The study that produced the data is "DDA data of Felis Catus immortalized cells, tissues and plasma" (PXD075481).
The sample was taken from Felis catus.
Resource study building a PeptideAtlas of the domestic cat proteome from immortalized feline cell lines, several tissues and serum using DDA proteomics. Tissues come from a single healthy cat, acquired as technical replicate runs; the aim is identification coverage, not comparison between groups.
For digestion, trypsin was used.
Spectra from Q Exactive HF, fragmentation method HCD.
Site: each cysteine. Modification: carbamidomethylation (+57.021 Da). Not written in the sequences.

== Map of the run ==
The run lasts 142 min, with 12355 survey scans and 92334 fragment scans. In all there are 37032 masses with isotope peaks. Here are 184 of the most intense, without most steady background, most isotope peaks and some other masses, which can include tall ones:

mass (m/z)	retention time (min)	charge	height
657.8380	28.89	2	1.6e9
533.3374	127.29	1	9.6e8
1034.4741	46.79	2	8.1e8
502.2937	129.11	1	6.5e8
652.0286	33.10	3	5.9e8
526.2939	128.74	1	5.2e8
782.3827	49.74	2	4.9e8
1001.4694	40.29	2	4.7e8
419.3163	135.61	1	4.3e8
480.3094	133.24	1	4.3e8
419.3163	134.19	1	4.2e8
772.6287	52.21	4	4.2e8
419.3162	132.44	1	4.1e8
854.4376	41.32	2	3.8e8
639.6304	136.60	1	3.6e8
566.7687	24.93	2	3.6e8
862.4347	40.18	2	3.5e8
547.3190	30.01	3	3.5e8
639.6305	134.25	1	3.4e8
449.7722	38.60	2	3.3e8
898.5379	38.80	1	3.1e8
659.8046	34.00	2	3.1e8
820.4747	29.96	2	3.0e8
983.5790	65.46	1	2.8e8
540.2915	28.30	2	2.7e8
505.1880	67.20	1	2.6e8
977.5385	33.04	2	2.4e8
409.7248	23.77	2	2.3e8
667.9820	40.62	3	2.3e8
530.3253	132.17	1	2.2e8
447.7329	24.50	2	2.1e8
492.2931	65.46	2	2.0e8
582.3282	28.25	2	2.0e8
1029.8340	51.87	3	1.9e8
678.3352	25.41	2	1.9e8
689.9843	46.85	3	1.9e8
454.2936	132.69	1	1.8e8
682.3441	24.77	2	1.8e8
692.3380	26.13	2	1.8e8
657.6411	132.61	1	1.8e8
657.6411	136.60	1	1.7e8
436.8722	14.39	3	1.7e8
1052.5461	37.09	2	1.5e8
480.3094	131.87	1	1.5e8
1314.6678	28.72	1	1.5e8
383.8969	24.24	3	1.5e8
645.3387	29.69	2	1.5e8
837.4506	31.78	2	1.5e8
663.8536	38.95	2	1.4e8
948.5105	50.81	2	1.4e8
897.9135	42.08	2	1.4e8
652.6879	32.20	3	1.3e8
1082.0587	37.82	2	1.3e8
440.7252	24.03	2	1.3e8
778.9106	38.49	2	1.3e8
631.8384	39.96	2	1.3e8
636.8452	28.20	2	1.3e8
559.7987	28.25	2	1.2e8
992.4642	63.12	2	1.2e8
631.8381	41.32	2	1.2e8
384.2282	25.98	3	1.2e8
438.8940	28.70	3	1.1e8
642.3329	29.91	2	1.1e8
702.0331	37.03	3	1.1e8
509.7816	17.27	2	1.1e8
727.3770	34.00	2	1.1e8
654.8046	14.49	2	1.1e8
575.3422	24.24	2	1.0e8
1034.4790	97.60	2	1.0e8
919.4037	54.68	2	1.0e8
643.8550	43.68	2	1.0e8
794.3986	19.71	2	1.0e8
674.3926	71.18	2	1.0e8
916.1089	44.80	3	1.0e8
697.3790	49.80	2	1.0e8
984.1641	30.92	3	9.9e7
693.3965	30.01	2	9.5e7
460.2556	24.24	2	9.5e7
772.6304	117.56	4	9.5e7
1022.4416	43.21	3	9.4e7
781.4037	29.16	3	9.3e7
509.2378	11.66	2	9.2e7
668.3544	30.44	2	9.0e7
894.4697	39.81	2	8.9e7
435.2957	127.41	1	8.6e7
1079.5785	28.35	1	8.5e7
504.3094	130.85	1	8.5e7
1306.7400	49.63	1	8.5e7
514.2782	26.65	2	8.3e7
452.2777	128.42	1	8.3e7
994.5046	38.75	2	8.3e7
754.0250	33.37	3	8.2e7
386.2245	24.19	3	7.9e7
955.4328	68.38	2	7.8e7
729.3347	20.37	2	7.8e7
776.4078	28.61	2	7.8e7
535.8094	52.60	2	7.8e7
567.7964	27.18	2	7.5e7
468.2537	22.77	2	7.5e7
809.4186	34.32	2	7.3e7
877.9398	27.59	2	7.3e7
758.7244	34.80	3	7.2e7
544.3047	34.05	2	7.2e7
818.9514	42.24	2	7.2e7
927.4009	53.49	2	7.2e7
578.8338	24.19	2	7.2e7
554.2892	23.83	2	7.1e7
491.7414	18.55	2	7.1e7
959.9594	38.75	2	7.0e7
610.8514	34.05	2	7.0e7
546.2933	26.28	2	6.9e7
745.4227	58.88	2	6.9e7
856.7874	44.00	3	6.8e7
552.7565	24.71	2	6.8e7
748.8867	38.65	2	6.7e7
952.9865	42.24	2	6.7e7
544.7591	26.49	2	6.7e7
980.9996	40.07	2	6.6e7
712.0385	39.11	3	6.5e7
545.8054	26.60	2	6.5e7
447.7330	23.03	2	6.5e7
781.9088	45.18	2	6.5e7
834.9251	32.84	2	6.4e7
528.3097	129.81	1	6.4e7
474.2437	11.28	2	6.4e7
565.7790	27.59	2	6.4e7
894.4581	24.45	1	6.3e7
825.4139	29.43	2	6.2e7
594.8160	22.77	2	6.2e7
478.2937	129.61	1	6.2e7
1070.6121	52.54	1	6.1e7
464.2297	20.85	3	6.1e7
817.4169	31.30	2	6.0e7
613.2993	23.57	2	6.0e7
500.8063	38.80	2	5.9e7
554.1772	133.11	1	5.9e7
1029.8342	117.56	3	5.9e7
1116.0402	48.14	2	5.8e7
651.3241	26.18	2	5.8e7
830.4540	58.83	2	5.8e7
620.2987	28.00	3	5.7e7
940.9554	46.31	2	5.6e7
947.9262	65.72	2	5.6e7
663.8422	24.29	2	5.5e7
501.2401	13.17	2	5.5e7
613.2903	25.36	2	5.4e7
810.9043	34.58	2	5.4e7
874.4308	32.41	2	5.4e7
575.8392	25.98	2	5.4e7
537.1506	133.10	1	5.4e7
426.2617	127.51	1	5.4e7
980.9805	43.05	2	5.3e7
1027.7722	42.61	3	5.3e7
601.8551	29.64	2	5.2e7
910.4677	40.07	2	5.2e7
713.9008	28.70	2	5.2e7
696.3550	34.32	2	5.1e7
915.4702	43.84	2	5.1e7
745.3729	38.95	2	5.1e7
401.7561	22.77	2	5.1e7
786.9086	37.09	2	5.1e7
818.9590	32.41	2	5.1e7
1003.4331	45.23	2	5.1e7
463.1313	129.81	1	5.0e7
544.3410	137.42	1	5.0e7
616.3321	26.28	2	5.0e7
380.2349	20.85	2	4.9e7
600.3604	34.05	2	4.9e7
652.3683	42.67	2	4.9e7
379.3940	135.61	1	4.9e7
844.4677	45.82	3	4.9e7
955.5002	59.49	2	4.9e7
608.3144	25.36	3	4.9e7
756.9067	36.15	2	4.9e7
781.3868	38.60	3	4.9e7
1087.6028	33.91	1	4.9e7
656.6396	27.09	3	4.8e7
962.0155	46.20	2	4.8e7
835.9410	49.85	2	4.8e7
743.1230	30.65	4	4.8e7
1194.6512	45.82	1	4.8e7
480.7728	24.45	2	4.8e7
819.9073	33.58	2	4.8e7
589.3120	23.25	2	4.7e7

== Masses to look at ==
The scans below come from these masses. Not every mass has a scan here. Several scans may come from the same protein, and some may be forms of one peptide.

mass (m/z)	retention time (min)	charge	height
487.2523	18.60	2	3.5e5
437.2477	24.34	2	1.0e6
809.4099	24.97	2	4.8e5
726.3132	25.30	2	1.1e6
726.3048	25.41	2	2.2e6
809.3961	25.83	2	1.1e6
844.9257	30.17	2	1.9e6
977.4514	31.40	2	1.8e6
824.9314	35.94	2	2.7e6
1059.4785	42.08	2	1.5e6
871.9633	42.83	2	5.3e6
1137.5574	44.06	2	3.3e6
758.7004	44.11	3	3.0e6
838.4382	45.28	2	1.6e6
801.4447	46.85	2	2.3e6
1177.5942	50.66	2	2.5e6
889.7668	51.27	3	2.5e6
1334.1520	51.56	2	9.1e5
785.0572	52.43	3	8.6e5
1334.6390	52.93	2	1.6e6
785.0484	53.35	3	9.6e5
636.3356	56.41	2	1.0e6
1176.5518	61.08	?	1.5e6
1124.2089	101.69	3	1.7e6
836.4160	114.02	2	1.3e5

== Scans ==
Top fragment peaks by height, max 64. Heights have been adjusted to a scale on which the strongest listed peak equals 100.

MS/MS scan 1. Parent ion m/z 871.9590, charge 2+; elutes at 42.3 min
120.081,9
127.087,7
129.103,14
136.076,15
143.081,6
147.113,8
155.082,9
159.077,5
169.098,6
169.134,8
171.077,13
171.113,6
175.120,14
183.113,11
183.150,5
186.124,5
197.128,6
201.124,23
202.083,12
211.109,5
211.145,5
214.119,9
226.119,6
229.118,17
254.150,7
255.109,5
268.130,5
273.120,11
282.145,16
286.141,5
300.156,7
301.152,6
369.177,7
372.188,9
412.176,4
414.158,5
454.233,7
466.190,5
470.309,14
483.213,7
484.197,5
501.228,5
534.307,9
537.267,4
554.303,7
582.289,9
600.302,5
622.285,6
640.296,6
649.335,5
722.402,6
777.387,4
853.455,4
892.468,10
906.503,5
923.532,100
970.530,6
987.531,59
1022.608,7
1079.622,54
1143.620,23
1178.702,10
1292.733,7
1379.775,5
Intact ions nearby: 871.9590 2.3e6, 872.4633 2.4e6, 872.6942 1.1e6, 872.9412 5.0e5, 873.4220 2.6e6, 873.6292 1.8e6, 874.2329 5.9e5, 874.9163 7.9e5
Fragment matches: y1 +R at 175.120, y4 +LM(+15.99)V at 534.307, y5 +D at 649.335, y6 +Q at 777.387, y8 +PL at 987.531, y10 +GV at 1143.620, b2 +EV at 229.118, b3 +A at 300.156, b5 +SN at 501.228, b6 +V at 600.302, y4-CH4SO at 470.309, y8-CH4SO at 923.532, y9-CH4SO at 1022.608, y10-CH4SO at 1079.622, y12-CH4SO at 1292.733, y13-CH4SO at 1379.775, b2-H2O at 211.109, b3-H2O at 282.145, b4-H2O at 369.177, b6-H2O at 582.289, b7-NH3 at 640.296, a2 at 201.124, internal GVP at 254.150, internal ASN-H2O at 255.109, internal ASN at 273.120, internal SNV at 301.152, internal VASN at 372.188, internal PLQD at 454.233
Peptide call: EVASNVGVPLQDLM(+15.99)VR
Confidence: 99%

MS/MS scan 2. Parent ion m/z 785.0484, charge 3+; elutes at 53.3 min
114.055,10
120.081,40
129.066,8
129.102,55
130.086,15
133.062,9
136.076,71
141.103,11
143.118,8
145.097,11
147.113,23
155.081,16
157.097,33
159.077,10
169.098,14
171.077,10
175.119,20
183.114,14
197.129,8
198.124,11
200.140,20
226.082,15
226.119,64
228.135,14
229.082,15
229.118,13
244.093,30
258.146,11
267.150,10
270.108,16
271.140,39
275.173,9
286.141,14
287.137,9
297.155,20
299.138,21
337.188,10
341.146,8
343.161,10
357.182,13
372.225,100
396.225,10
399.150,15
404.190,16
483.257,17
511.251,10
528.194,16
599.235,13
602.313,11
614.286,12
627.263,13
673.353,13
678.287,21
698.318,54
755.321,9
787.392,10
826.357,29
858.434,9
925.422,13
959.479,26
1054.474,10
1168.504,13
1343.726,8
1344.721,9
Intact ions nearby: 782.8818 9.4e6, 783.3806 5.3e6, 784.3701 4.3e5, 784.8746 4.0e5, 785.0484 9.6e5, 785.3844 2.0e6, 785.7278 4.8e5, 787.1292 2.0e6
Fragment matches: y1 +K at 147.113, y2 +Q at 275.173, y3 +P at 372.225, y5 +TE at 602.313, y6 +A at 673.353, y7 +N at 787.392, y8 +A at 858.434, y9 +T at 959.479, b2 +AP at 169.098, b3 +G at 226.119, b4 +D at 341.146, b6 +EE at 599.235, b8 +VQ at 826.357, b9 +V at 925.422, b10 +E at 1054.474, b11 +N at 1168.504, y1-H2O at 129.102, y1-NH3 at 130.086, y2-NH3 at 258.146, y4-H2O at 483.257, a2 at 141.103, a3 at 198.124, internal PGD at 270.108, internal TAN at 287.137, internal VEN at 343.161, internal PGDE at 399.150, internal PGDEE at 528.194, internal PGDEEV at 627.263
Peptide call: APGDEEVQVENLITANATEPQK
Confidence: 99%

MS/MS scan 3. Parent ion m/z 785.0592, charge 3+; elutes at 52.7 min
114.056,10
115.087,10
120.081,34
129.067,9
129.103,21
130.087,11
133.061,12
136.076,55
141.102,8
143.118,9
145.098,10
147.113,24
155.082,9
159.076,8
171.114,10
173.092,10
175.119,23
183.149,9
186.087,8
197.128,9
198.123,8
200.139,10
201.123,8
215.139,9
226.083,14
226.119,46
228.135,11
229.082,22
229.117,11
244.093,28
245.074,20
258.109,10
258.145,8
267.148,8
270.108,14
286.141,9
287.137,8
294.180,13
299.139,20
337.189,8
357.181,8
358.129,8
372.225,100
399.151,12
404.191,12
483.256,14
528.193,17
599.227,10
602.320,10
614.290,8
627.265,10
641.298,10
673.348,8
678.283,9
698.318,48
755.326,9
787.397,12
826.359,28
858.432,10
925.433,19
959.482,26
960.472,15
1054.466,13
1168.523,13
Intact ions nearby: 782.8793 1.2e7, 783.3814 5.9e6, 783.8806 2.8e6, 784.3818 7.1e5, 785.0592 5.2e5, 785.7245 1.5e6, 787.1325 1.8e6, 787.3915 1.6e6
The same precursor as scan 2. Shared peaks include that scan's b11, y1, y3, y5, y6, y7, y8 and y9.
Fragment matches: y1 +K at 147.113, y3 +PQ at 372.225, y5 +TE at 602.320, y6 +A at 673.348, y7 +N at 787.397, y8 +A at 858.432, y9 +T at 959.482, b3 +APG at 226.119, b6 +DEE at 599.227, b8 +VQ at 826.359, b9 +V at 925.433, b10 +E at 1054.466, b11 +N at 1168.523, y1-H2O at 129.103, y1-NH3 at 130.087, y2-NH3 at 258.145, y4-H2O at 483.256, a2 at 141.102, a3 at 198.123, internal PGD at 270.108, internal TAN at 287.137, internal PGDE at 399.151, internal PGDEE at 528.193, internal PGDEEV at 627.265
Peptide call: APGDEEVQVENLITANATEPQK
Confidence: 99%

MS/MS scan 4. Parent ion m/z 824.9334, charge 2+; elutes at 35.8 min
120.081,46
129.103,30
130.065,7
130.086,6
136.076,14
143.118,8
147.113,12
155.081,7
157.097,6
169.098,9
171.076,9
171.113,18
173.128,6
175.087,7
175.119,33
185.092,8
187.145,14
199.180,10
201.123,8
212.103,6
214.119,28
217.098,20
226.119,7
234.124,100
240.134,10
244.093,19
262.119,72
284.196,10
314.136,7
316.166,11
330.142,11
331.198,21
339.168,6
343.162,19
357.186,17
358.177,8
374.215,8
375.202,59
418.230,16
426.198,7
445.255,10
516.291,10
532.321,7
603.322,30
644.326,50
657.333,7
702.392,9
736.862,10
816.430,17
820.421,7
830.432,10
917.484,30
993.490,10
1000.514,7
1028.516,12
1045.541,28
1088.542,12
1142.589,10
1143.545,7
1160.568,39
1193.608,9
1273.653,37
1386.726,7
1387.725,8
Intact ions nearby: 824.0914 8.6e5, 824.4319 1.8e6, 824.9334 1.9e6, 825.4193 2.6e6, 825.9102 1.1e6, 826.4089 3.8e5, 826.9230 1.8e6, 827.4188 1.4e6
Fragment matches: y1 +K at 147.113, y3 +PS at 331.198, y4 +S at 418.230, y6 +PE at 644.326, y8 +SV at 830.432, y9 +Y at 993.490, y11 +SL at 1193.608, b2 +VN at 214.119, b3 +E at 343.162, y1-H2O at 129.103, y1-NH3 at 130.086, imm Y at 136.076
Peptide call: VNELSLYSVPESPSK
Confidence: 98%
Probable co-eluting peptide: NFILDQTNVSAAAQR, charge 2, m/z 824.42; its peaks: y1 at 175.119, b2 at 262.119, y3 at 374.215, b3 at 375.202, y4 at 445.255, y5 at 516.291, y6 at 603.322, y7 at 702.392, y8 at 816.430, y9 at 917.484, y10 at 1045.541, y11 at 1160.568, y12 at 1273.653

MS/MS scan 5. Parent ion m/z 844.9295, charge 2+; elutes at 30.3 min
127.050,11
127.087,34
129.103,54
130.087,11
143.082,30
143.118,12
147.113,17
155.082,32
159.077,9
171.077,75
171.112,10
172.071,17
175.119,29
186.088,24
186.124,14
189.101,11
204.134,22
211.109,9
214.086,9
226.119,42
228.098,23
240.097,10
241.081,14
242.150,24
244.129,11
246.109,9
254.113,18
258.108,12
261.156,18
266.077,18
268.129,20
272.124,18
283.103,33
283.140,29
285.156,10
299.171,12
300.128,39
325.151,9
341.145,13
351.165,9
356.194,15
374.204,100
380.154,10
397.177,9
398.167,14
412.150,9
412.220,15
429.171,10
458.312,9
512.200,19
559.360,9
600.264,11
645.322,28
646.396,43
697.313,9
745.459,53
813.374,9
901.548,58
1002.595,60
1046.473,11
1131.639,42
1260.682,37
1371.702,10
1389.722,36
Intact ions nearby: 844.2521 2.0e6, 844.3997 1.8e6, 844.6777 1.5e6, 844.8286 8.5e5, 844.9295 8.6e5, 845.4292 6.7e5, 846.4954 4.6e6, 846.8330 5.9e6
Fragment matches: y1 +R at 175.119, y4 +GLI at 458.312, y5 +T at 559.360, y6 +S at 646.396, y7 +V at 745.459, y9 +GV at 901.548, y10 +T at 1002.595, y11 +E at 1131.639, y12 +E at 1260.682, y13 +E at 1389.722, b2 +NG at 172.071, b3 +Q at 300.128, b4 +E at 429.171, y13-H2O at 1371.702, b3-NH3 at 283.103, b4-NH3 at 412.150, internal STG-H2O at 228.098, internal STG at 246.109
Peptide call: NGQEEETGVVSTGLIR
Confidence: 99%

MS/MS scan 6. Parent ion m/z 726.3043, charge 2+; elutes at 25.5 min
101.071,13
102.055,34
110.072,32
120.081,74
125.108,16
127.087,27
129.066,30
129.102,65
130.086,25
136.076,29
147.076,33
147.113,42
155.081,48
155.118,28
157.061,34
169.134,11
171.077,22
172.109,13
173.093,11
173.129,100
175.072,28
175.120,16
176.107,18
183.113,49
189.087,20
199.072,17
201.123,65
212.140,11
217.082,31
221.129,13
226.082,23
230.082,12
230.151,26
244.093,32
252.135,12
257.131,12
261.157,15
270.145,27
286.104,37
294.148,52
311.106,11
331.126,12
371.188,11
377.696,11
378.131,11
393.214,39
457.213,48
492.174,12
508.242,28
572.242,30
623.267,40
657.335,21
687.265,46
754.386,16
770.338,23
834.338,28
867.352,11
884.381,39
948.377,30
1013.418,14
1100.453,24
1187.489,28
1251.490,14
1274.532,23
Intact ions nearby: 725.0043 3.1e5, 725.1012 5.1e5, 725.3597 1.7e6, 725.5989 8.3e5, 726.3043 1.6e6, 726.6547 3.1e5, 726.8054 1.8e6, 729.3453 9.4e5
Fragment matches: y1 +K at 147.113, y2 +M(+15.99) at 294.148, y3 +Y at 457.213, y4 +D at 572.242, y5 +D at 687.265, y6 +F at 834.338, y7 +N at 948.377, y10 +SSE at 1251.490, b2 +LS at 201.123, y1-H2O at 129.102, y1-NH3 at 130.086, y2-CH4SO at 230.151, y3-CH4SO at 393.214, y4-CH4SO at 508.242, y5-CH4SO at 623.267, y6-CH4SO at 770.338, y7-CH4SO at 884.381, y8-CH4SO at 1013.418, y9-CH4SO at 1100.453, y10-CH4SO at 1187.489, b2-H2O at 183.113, b3-H2O at 270.145, a2 at 173.129, internal SEN at 331.126, internal FDD at 378.131, internal NFDD at 492.174, imm E at 102.055, imm F at 120.081, imm Y at 136.076
Peptide call: LSSSENFDDYM(+15.99)K
Confidence: 99%

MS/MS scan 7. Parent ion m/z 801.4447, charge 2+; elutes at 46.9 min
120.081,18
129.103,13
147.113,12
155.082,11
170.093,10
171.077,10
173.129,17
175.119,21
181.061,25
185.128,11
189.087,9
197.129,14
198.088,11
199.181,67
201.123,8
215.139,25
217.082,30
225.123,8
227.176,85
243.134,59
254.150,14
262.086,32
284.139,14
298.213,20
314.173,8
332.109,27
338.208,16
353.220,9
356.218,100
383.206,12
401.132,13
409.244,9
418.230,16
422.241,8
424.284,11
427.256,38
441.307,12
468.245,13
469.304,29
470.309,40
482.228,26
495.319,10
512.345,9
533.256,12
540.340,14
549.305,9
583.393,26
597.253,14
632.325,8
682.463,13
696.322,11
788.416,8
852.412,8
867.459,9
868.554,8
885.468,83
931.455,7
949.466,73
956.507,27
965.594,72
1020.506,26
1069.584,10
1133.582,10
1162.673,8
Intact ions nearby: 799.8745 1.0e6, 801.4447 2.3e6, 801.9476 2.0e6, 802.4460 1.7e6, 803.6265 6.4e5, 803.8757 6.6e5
Fragment matches: y1 +K at 147.113, y4 +SM(+15.99)T at 482.228, y5 +D at 597.253, y6 +V at 696.322, y8 +GV at 852.412, y9 +P at 949.466, y10 +A at 1020.506, y11 +L at 1133.582, b2 +IL at 227.176, b3 +E at 356.218, b4 +L at 469.304, y1-H2O at 129.103, y4-CH4SO at 418.230, y5-CH4SO at 533.256, y6-CH4SO at 632.325, y8-CH4SO at 788.416, y9-CH4SO at 885.468, y9-H2O at 931.455, y10-CH4SO at 956.507, y11-CH4SO at 1069.584, b3-H2O at 338.208, a2 at 199.181, a4 at 441.307, internal PGV at 254.150, internal LLA at 298.213, internal VVD at 314.173, internal PGVV at 353.220, internal ELLA at 427.256, internal PGVVD at 468.245
Peptide call: ILELLAPGVVDSM(+15.99)TK
Confidence: 99%

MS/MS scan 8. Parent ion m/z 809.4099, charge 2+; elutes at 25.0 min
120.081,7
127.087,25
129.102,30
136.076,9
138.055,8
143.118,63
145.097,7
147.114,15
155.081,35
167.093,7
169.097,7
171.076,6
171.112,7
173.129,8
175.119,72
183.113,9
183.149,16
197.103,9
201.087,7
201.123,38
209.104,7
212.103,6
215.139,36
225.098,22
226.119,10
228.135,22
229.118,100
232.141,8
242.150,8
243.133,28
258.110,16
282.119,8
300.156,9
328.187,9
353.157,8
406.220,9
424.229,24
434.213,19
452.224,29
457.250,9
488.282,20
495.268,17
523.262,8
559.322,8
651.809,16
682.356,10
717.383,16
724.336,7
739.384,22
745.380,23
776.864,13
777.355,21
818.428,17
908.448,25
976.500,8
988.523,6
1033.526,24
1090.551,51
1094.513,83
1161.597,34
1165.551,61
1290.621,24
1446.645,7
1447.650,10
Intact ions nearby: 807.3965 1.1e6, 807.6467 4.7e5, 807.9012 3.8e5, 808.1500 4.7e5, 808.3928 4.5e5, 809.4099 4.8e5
Fragment matches: y1 +R at 175.119, y5 at 559.322, y7 +GT at 717.383, y8 +T at 818.428, y10 +SA at 976.500, y11 +G at 1033.526, y12 +G at 1090.551, y13 +A at 1161.597, y14 +E at 1290.621, b2 +VE at 229.118, b3 +V at 328.187, a2 at 201.123, internal EAG at 258.110, internal VEA at 300.156
Peptide call: VEVEAGGSATGTSPLSR
Confidence: 99%

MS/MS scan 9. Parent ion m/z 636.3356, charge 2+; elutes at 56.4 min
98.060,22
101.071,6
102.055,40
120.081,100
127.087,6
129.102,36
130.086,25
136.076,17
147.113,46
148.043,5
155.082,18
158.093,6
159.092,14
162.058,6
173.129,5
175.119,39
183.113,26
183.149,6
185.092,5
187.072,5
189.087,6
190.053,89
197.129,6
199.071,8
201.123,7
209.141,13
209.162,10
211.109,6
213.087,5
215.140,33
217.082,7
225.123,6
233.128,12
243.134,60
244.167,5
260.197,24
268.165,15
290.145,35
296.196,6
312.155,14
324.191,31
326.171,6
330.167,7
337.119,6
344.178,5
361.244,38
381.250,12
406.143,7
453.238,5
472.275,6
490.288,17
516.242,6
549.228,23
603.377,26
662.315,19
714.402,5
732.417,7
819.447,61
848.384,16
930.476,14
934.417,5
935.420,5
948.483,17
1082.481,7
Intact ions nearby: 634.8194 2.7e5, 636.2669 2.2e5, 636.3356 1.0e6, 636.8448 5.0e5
Fragment matches: y1 +K at 147.113, y2 +L at 260.197, y3 +T at 361.244, y4 +E at 490.288, y5 +L at 603.377, y6 +E at 732.417, y7 +S at 819.447, y8 +E at 948.483, b2 +(-17.03)-QV at 211.109, b3 +L at 324.191, b4 +E at 453.238, y1-H2O at 129.102, y1-NH3 at 130.086, y4-H2O at 472.275, y6-H2O at 714.402, y8-H2O at 930.476, a2 at 183.113, a3 at 296.196, internal LES-H2O at 312.155, internal LES at 330.167, imm Q at 101.071, imm E at 102.055
Peptide call: (-17.03)-QVLESELETLK
Confidence: 99%

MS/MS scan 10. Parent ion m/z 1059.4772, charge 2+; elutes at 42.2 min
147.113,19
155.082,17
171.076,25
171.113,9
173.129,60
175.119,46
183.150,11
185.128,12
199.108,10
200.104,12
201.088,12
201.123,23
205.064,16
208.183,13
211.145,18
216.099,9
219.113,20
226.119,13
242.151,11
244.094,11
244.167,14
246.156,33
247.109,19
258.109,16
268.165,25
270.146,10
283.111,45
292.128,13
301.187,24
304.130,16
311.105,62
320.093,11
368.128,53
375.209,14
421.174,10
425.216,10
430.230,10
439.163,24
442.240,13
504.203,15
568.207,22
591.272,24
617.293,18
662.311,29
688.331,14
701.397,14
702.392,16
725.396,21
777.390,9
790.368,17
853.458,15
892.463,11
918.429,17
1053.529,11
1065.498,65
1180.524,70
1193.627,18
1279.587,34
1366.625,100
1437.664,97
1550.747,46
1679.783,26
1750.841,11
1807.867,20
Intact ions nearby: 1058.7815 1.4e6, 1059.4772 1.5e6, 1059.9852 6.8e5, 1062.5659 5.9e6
Fragment matches: y1 +R at 175.119, y2 +A at 246.156, y5 +SEE at 591.272, y6 +A at 662.311, y7 +Q at 790.368, y8 +Q at 918.429, y9 +F at 1065.498, y10 +D at 1180.524, y11 +V at 1279.587, y12 +S at 1366.625, y13 +A at 1437.664, y14 +L at 1550.747, y15 +E at 1679.783, y16 +A at 1750.841, b2 +M(+15.99)Y at 311.105, b3 +G at 368.128, b4 +A at 439.163, b5 +E at 568.207, b2-CH4SO at 247.109, b3-CH4SO at 304.130, b6-CH4SO at 617.293, b7-CH4SO at 688.331, a2 at 283.111, internal LA at 185.128, internal QA at 200.104, internal AE at 201.088, internal GAE at 258.109, internal YGA at 292.128, internal YGAE at 421.174
Peptide call: M(+15.99)YGAELASVDFQQASEEAR
Confidence: 99%

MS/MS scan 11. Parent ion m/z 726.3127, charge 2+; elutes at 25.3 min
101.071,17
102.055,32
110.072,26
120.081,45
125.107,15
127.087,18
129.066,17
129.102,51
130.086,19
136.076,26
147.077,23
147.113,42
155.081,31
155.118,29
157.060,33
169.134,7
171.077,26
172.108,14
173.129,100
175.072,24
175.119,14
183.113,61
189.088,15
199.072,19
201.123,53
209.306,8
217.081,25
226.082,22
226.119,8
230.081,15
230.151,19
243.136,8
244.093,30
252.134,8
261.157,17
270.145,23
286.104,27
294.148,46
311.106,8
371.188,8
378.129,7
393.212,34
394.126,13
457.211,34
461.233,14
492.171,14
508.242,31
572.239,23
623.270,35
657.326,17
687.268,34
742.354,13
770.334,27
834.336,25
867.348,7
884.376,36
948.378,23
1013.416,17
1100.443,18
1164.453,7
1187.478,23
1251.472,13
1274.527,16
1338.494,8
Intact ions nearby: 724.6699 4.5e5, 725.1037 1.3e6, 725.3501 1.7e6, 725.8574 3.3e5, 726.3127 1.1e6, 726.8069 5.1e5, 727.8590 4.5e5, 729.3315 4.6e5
The same precursor as scan 6 and at about the same time. Recurring here: scan 6's b2, y1, y2, y3, y4, y5, y6 and y7.
Fragment matches: y1 +K at 147.113, y2 +M(+15.99) at 294.148, y3 +Y at 457.211, y4 +D at 572.239, y5 +D at 687.268, y6 +F at 834.336, y7 +N at 948.378, y9 +SE at 1164.453, b2 +LS at 201.123, y1-H2O at 129.102, y1-NH3 at 130.086, y2-CH4SO at 230.151, y3-CH4SO at 393.212, y4-CH4SO at 508.242, y5-CH4SO at 623.270, y6-CH4SO at 770.334, y7-CH4SO at 884.376, y8-CH4SO at 1013.416, b2-H2O at 183.113, b3-H2O at 270.145, a2 at 173.129, internal FDD at 378.129, internal DDY at 394.126, internal NFDD at 492.171, imm E at 102.055, imm F at 120.081, imm Y at 136.076
Peptide call: LSSSENFDDYM(+15.99)K
Confidence: 99%

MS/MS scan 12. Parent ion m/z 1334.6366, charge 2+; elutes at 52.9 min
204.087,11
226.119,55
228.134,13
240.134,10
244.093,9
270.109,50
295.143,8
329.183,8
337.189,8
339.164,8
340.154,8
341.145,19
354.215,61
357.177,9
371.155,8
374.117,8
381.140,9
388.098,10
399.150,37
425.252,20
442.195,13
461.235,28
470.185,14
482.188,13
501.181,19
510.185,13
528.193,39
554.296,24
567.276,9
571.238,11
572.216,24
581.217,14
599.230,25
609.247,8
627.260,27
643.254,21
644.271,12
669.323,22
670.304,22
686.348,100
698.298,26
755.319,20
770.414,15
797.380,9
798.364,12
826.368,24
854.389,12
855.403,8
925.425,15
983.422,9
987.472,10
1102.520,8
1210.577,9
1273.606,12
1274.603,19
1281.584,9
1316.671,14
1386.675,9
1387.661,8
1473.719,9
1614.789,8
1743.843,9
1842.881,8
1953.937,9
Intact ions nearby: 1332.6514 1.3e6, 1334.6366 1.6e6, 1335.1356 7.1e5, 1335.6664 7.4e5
Against scan 3, this peptide measures about 315.10 Da heavier. The peaks in common include that scan's b3, b6, b8 and b9. Moved by the same mass: scan 3's y7 to 1102.520 (y10 here), y9 to 1274.603 (y12 here).
Fragment matches: y4 at 461.235, y6 +PQ at 686.348, y9 +ATE at 987.472, y10 +N(+0.98) at 1102.520, y12 +TA at 1274.603, y13 +I at 1387.661, y15 +NL at 1614.789, y16 +E at 1743.843, y17 +V at 1842.881, b3 +APG at 226.119, b4 +D at 341.145, b5 +E at 470.185, b6 +E at 599.230, b7 +V at 698.298, b8 +Q at 826.368, b9 +V at 925.425, b12 +ENL at 1281.584, y2-H2O at 244.093, y6-NH3 at 669.323, y7-H2O at 797.380, y7-NH3 at 798.364, y18-NH3 at 1953.937, b6-H2O at 581.217, a5 at 442.195, a6 at 571.238, a7 at 670.304, internal VQ at 228.134, internal PGD at 270.109, internal KAE at 329.183, internal EVQ-H2O at 339.164, internal PQK at 354.215, internal EVQ at 357.177, internal DEE at 374.117, internal PGDE at 399.150, internal PQKA at 425.252, internal PGDEE at 528.193, internal PQKAE at 554.296, internal PGDEEV at 627.260
Peptide call: APGDEEVQVENLITAN(+0.98)ATEPQKAEN
Confidence: 80%
Not ruled out: APGDEEVQVEN(+0.98)LITANATEPQKAEN, 10%

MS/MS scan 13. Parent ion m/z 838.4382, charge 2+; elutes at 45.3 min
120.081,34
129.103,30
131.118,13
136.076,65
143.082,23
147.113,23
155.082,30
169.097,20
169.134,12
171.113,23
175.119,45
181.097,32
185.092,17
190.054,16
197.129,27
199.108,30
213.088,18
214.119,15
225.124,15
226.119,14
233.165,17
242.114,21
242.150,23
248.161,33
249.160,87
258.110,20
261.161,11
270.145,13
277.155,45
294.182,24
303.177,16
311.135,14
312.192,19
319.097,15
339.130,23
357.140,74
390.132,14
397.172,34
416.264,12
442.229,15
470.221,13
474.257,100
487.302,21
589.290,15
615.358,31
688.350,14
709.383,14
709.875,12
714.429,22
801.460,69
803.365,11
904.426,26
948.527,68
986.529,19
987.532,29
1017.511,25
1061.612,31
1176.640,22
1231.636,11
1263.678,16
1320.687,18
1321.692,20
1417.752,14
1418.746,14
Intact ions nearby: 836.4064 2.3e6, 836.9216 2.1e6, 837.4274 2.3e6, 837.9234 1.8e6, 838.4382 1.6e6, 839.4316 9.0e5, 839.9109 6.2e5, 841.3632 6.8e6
Fragment matches: y1 +K at 147.113, y2 +T at 248.161, y4 +PE at 474.257, y6 +VD at 688.350, y8 +TD at 904.426, y9 +L at 1017.511, y11 +TI at 1231.636, b2 +YI at 277.155, y1-H2O at 129.103, a2 at 249.160, internal APT at 270.145, internal PTI-H2O at 294.182, internal PTI at 312.192, imm Y at 136.076
Peptide call: YIAPTILTDVDPETK
Confidence: 99%
Probable co-eluting peptide: AADPGSDLFSVQALQR, charge 2, m/z 837.93; its peaks: b2 at 143.082, y1 at 175.119, b3 at 258.110, y2 at 303.177, y3 at 416.264, y4 at 487.302, y5 at 615.358, y6 at 714.429, y7 at 801.460, y8 at 948.527, y9 at 1061.612, y10 at 1176.640, y11 at 1263.678, y12 at 1320.687, y13 at 1417.752

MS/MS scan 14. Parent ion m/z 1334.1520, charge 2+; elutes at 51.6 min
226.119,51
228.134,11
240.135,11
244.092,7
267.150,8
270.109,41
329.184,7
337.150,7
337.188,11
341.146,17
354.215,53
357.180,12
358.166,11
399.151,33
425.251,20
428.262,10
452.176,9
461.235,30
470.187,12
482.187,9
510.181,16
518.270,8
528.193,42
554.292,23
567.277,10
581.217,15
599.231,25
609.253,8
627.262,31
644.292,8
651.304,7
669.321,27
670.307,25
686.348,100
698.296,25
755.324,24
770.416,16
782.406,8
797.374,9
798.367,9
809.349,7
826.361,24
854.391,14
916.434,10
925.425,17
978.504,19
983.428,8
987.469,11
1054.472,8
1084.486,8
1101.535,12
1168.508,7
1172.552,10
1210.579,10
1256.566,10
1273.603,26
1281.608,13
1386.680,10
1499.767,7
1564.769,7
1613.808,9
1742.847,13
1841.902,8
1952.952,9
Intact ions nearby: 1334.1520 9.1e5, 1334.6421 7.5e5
Relative to scan 3, the neutral mass is about 314.13 Da heavier. Shared peaks include that scan's b3, b6, b8, b9, b10 and b11. Moved by the same mass: scan 3's y1 to 461.235 (y4 here), y3 to 686.348 (y6 here), y5 to 916.434 (y8 here), y6 to 987.469 (y9 here), y8 to 1172.552 (y11 here).
Fragment matches: y4 at 461.235, y6 +PQ at 686.348, y8 +TE at 916.434, y9 +A at 987.469, y11 +AN at 1172.552, y12 +T at 1273.603, y13 +I at 1386.680, y14 +L at 1499.767, y15 +N at 1613.808, y16 +E at 1742.847, y17 +V at 1841.902, b3 +APG at 226.119, b4 +D at 341.146, b5 +E at 470.187, b6 +E at 599.231, b7 +V at 698.296, b8 +Q at 826.361, b9 +V at 925.425, b10 +E at 1054.472, b11 +N at 1168.508, b12 +L at 1281.608, y2-H2O at 244.092, y6-NH3 at 669.321, y7-H2O at 797.374, y7-NH3 at 798.367, y10-NH3 at 1084.486, y12-NH3 at 1256.566, y18-NH3 at 1952.952, b5-H2O at 452.176, b6-H2O at 581.217, a7 at 670.307, internal VQ at 228.134, internal PGD at 270.109, internal KAE at 329.184, internal PQK at 354.215, internal PGDE at 399.151, internal PQKA at 425.251, internal PGDEE at 528.193, internal PQKAE at 554.292, internal PGDEEV at 627.262
Peptide call: APGDEEVQVENLITANATEPQKAEN
Confidence: 99%

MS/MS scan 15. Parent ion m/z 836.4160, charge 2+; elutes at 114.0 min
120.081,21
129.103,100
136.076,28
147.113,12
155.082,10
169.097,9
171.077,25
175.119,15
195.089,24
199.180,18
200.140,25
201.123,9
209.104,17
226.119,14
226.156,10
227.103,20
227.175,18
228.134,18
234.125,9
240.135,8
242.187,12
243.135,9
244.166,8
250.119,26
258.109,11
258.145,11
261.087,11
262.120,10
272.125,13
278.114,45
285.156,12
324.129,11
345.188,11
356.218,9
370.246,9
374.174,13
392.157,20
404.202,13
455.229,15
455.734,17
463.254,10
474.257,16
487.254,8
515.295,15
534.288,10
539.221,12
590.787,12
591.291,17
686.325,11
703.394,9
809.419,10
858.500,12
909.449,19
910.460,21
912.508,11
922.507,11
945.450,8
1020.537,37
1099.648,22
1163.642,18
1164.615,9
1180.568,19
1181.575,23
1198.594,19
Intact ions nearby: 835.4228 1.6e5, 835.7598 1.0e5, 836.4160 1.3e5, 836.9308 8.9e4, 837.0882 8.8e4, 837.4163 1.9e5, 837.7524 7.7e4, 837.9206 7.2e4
Fragment matches: y1 +K at 147.113, y4 +STQ at 463.254, y5 +A at 534.288, y9 at 1020.537, b2 +NY at 278.114, b3 +N at 392.157, b4 +F at 539.221, y1-H2O at 129.103, y2-NH3 at 258.145, b2-NH3 at 261.087, a2 at 250.119, internal PEF at 374.174, internal FLPE at 487.254, imm F at 120.081, imm Y at 136.076
Peptide call: NYNFLPEFLASTQK
Confidence: 99%

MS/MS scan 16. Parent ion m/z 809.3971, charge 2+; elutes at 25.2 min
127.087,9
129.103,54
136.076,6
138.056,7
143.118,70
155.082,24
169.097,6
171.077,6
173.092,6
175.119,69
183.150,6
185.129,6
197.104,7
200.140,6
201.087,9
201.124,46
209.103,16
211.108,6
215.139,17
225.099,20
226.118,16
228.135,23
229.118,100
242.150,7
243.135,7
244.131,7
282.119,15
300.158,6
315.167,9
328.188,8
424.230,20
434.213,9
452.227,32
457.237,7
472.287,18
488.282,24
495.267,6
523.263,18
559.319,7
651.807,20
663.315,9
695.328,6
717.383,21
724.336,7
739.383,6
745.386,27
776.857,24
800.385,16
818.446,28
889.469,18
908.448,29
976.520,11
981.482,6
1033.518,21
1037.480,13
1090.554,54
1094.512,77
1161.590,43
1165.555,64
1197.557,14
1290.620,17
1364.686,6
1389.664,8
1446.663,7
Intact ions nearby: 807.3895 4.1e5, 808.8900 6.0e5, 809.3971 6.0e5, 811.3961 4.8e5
The same precursor as scan 8 and at about the same time. The peaks in common include scan 8's y5, y7, y8, y10, y11, y12, y13 and y14.
Fragment matches: y1 +R at 175.119, y4 +PLS at 472.287, y5 +S at 559.319, y7 +GT at 717.383, y8 +T at 818.446, y9 +A at 889.469, y10 +S at 976.520, y11 +G at 1033.518, y12 +G at 1090.554, y13 +A at 1161.590, y14 +E at 1290.620, b2 +VE at 229.118, b3 +V at 328.188, b4 +E at 457.237, b9 at 800.385, b2-H2O at 211.108, a2 at 201.124
Peptide call: VEVEAGGSATGTSPLSR
Confidence: 99%

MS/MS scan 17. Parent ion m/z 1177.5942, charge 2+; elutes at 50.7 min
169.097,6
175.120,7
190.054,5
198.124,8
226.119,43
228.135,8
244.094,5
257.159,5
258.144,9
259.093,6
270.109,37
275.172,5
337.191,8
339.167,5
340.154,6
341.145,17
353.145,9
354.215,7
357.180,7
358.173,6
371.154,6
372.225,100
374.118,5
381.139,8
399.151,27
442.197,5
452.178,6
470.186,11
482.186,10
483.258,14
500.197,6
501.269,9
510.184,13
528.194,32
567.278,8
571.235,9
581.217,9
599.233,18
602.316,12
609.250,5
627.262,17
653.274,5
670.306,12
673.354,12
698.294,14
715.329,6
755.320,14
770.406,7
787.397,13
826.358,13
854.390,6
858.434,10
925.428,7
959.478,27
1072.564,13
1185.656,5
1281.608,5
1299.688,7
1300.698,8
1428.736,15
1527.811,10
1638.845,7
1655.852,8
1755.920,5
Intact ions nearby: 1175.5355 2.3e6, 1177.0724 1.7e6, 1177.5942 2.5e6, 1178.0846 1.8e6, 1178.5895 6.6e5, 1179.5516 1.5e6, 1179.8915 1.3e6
Fragment matches: y2 +QK at 275.172, y3 +P at 372.225, y4 +E at 501.269, y5 +T at 602.316, y6 +A at 673.354, y7 +N at 787.397, y8 +A at 858.434, y9 +T at 959.478, y10 +I at 1072.564, y11 +L at 1185.656, y12 +N at 1299.688, y13 +E at 1428.736, y14 +V at 1527.811, y15 +Q at 1655.852, b2 +AP at 169.097, b3 +G at 226.119, b4 +D at 341.145, b5 +E at 470.186, b6 +E at 599.233, b7 +V at 698.294, b8 +Q at 826.358, b9 +V at 925.428, b12 +ENL at 1281.608, y2-H2O at 257.159, y2-NH3 at 258.144, y3-H2O at 354.215, y4-H2O at 483.258, y15-NH3 at 1638.845, b5-H2O at 452.178, b6-H2O at 581.217, a3 at 198.124, a5 at 442.197, a6 at 571.235, a7 at 670.306, internal VQ at 228.135, internal EN at 244.094, internal EE at 259.093, internal PGD at 270.109, internal EVQ-H2O at 339.167, internal EVQ at 357.180, internal TANA at 358.173, internal DEE at 374.118, internal PGDE at 399.151, internal PGDEE at 528.194, internal PGDEEV at 627.262, y12 13C at 1300.698
Peptide call: APGDEEVQVENLITANATEPQK as its M+1 isotope
Confidence: 99%

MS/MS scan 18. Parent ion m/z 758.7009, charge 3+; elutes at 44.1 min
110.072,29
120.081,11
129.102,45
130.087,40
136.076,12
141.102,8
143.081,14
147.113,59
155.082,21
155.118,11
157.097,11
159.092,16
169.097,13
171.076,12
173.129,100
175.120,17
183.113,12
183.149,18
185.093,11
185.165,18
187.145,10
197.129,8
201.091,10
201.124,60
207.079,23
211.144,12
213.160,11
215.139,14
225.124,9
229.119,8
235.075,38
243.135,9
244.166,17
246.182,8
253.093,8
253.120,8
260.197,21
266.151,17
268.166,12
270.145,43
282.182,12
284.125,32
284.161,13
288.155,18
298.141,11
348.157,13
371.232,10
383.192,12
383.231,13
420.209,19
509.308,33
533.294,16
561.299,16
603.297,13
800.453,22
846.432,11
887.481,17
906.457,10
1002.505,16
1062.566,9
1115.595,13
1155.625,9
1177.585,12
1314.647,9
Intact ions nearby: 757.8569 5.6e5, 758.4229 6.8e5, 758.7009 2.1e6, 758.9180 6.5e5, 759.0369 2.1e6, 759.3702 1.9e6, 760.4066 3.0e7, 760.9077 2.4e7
Fragment matches: y1 +K at 147.113, y2 +L at 260.197, y10 at 1062.566, y11 +D at 1177.585, y12 +H at 1314.647, y17++ at 906.457, b2 +M(+15.99)S at 235.075, b3 +L at 348.157, y1-H2O at 129.102, y1-NH3 at 130.087, y3-H2O at 371.232, b2-CH4SO at 171.076, b3-CH4SO at 284.161, a2 at 207.079, internal DPA at 284.125, imm H at 110.072
Peptide call: M(+15.99)SLDPADLTHDTTGLTAEELK
Confidence: 90%

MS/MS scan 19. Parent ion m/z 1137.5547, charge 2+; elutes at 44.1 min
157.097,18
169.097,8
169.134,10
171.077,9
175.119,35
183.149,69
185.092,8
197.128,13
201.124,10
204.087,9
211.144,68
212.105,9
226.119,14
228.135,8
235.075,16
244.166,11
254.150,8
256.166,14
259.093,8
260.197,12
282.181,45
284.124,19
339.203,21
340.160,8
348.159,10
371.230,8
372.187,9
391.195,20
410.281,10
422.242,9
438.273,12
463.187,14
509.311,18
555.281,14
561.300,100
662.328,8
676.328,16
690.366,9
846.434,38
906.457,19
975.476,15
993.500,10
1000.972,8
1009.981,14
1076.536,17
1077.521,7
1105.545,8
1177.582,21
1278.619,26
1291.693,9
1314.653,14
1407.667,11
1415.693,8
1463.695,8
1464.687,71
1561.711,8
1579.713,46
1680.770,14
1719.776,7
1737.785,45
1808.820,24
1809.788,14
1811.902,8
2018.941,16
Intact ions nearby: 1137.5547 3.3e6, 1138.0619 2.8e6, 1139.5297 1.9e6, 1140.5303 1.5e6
Same neutral mass as scan 18, in a different charge state and at about the same time. Shared peaks include scan 18's b2, b3, y2, y12 and y17++.
Fragment matches: y2 +LK at 260.197, y6 at 690.366, y12 at 1314.653, y13 +T at 1415.693, y17 at 1811.902, y17++ at 906.457, b2 +M(+15.99)S at 235.075, b3 +L at 348.159, b4 +D at 463.187, y3-H2O at 371.230, b2-CH4SO at 171.077, p-CH4SO++ at 1105.545
Peptide call: M(+15.99)SLDPADLTHDTTGLTAEELK
Confidence: 90%

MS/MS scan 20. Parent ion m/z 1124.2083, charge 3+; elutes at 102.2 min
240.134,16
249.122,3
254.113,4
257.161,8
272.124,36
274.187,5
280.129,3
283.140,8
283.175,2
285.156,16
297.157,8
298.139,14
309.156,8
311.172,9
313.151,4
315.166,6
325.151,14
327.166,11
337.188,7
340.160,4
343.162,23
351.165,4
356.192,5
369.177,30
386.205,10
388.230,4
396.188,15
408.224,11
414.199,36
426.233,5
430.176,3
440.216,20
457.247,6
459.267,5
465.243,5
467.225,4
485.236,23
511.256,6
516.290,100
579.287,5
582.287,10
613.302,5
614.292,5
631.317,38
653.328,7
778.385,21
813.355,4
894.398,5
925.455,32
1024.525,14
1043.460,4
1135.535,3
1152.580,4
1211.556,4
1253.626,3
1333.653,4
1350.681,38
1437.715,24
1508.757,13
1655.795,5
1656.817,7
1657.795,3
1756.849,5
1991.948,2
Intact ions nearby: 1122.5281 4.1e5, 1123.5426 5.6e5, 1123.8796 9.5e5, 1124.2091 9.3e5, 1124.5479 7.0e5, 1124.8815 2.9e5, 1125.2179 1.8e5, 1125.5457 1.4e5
Fragment matches: none made
Peptide call: unassigned

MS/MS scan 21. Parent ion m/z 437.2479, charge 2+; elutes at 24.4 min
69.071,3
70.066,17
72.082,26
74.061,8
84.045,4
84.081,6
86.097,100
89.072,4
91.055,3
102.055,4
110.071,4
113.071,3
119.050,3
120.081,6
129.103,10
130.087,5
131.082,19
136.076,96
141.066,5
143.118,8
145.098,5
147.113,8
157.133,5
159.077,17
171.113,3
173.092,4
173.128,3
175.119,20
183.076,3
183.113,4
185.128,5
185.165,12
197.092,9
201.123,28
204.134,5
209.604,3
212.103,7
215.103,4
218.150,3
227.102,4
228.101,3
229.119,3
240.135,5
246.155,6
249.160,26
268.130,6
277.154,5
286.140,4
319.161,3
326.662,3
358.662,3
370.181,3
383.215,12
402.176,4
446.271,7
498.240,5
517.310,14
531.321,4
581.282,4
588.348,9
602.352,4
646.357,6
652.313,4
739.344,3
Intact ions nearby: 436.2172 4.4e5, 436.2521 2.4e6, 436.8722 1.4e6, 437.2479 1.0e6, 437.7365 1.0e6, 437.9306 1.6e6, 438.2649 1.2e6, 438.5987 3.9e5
Fragment matches: y1 +R at 175.119, y4 +ASI at 446.271, y5 +A at 517.310, y6 +A at 588.348, b2 +(+42.01)-AT at 215.103, b3 +A at 286.140, b2-H2O at 197.092, b3-H2O at 268.130, imm T at 74.061, imm L/I at 86.097
Peptide call: (+42.01)-ATAAAASIR
Confidence: 99%

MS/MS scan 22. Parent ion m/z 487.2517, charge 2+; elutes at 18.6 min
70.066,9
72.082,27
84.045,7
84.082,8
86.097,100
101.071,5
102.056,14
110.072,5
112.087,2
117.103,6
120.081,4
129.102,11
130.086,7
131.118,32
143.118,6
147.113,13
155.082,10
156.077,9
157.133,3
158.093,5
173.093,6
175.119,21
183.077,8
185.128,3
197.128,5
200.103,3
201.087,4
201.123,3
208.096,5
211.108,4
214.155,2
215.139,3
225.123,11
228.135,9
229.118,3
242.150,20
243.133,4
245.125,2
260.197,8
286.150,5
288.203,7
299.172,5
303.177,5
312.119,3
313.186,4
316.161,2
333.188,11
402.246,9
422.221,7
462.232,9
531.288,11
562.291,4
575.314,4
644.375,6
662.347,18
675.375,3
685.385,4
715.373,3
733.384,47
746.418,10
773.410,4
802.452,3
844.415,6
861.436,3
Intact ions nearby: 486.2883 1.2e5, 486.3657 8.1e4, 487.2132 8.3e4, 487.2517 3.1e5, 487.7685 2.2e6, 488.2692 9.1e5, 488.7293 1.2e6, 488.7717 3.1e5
Fragment matches: y1 +R at 175.119, y2 +Q at 303.177, y3 +V at 402.246, y4 +E at 531.288, y5 +L at 644.375, y6 +E at 773.410, b2 +EA at 201.087, y1-NH3 at 158.093, y2-NH3 at 286.150, b2-H2O at 183.077, b3-H2O at 312.119, a1 at 102.056, a2 at 173.093, imm V at 72.082, imm E-H2O at 84.045, imm L/I at 86.097, imm Q at 101.071, imm R-NH3 at 112.087
Peptide call: EAELEVQR
Confidence: 99%
Probable co-eluting peptide: LQASIEASR, charge 2, m/z 487.77; its peaks: b2 at 242.150, b3 at 313.186, y3 at 333.188, y4 at 462.232, y5 at 575.314, y6 at 662.347, y7 at 733.384, y8 at 861.436

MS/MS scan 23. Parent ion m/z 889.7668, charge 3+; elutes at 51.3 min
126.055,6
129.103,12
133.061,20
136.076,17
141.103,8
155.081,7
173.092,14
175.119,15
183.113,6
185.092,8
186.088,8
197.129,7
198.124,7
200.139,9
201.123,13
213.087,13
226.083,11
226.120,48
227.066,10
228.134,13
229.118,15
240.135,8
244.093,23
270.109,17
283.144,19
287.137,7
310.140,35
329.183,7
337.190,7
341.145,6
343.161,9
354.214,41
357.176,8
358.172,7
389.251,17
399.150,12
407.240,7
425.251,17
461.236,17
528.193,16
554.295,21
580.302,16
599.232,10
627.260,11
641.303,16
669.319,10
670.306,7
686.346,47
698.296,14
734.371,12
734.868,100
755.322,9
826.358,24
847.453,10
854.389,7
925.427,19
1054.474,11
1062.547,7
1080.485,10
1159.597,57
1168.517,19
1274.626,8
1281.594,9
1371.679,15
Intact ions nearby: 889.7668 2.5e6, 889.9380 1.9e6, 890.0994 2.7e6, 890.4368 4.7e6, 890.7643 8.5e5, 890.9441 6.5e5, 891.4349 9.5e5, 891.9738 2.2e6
Same neutral mass as scan 14, at another charge and at about the same time. Shared peaks include that scan's b7, b8, b9, b10, b11, b12, y4 and y6.
Fragment matches: y1 +N at 133.061, y4 +KAE at 461.236, y6 +PQ at 686.346, b3 +APG at 226.120, b4 +D at 341.145, b6 +EE at 599.232, b7 +V at 698.296, b8 +Q at 826.358, b9 +V at 925.427, b10 +E at 1054.474, b11 +N at 1168.517, b12 +L at 1281.594, y2-H2O at 244.093, y6-NH3 at 669.319, a2 at 141.103, a3 at 198.124, a7 at 670.306, internal PGD at 270.109, internal TAN at 287.137, internal KAE at 329.183, internal VEN at 343.161, internal PQK at 354.214, internal EVQ at 357.176, internal TANA at 358.172, internal PGDE at 399.150, internal PQKA at 425.251, internal PGDEE at 528.193, internal PQKAE at 554.295, internal PGDEEV at 627.260
Peptide call: APGDEEVQVENLITANATEPQKAEN
Confidence: 99%
Probable co-eluting peptide: FYPPDPSQLTEDITR, charge 2, m/z 889.93; its peaks: y1 at 175.119, y3 at 389.251, y6 at 734.371, y7 at 847.453, y9 at 1062.547, y10 at 1159.597, y11 at 1274.626, y12 at 1371.679

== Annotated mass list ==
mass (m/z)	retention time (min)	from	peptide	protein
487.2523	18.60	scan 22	EAELEVQR	PPL
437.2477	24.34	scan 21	(+42.01)-ATAAAASIR	SCFD1
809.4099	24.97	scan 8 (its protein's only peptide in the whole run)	VEVEAGGSATGTSPLSR	TSC22D4 (rests on one peptide)
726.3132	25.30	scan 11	LSSSENFDDYM(+15.99)K	FABP4
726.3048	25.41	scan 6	LSSSENFDDYM(+15.99)K	FABP4
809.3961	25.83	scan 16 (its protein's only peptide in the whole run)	VEVEAGGSATGTSPLSR	TSC22D4 (rests on one peptide)
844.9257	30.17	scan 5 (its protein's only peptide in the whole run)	NGQEEETGVVSTGLIR	HLA-DRB1 (rests on one peptide)
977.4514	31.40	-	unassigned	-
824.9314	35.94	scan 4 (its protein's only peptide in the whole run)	VNELSLYSVPESPSK	APOO (rests on one peptide)
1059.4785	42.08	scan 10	M(+15.99)YGAELASVDFQQASEEAR	SERPINB1
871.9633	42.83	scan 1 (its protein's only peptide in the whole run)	EVASNVGVPLQDLM(+15.99)VR	DNPEP (rests on one peptide)
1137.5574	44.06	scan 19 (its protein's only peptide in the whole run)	M(+15.99)SLDPADLTHDTTGLTAEELK	NENF (rests on one peptide)
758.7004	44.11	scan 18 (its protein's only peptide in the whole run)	M(+15.99)SLDPADLTHDTTGLTAEELK	NENF (rests on one peptide)
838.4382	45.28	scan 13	YIAPTILTDVDPETK	ALDH3A2
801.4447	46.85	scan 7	ILELLAPGVVDSM(+15.99)TK	SERPINB1
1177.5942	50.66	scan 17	APGDEEVQVENLITANATEPQK as its M+1 isotope	FXYD6
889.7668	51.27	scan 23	APGDEEVQVENLITANATEPQKAEN	FXYD6
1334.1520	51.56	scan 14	APGDEEVQVENLITANATEPQKAEN	FXYD6
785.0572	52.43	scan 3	APGDEEVQVENLITANATEPQK	FXYD6
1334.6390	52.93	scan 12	APGDEEVQVENLITAN(+0.98)ATEPQKAEN (site uncertain)	FXYD6
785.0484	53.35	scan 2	APGDEEVQVENLITANATEPQK	FXYD6
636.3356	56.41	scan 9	(-17.03)-QVLESELETLK	PPL
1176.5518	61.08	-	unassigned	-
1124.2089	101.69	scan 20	unassigned	-
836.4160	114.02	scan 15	NYNFLPEFLASTQK	SERPINB1

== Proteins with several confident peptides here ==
- Scans 2, 3, 12, 14, 17 and 23: 2 peptides of FXYD domain-containing ion transport regulator (FXYD6, A0ABI8A4V0). These scans cover residues 249-273 of its 273 residues.
- Scans 7, 10 and 15: 3 peptides of Serpin domain-containing protein (SERPINB1, A0ABI7ZJH1). These scans cover residues 173-205 and 220-234 of its 469 residues.
- Scans 9 and 22: 2 peptides of Periplakin (PPL, A0ABI7WEE3). These scans cover residues 1428-1435 and 1487-1497 of its 1769 residues.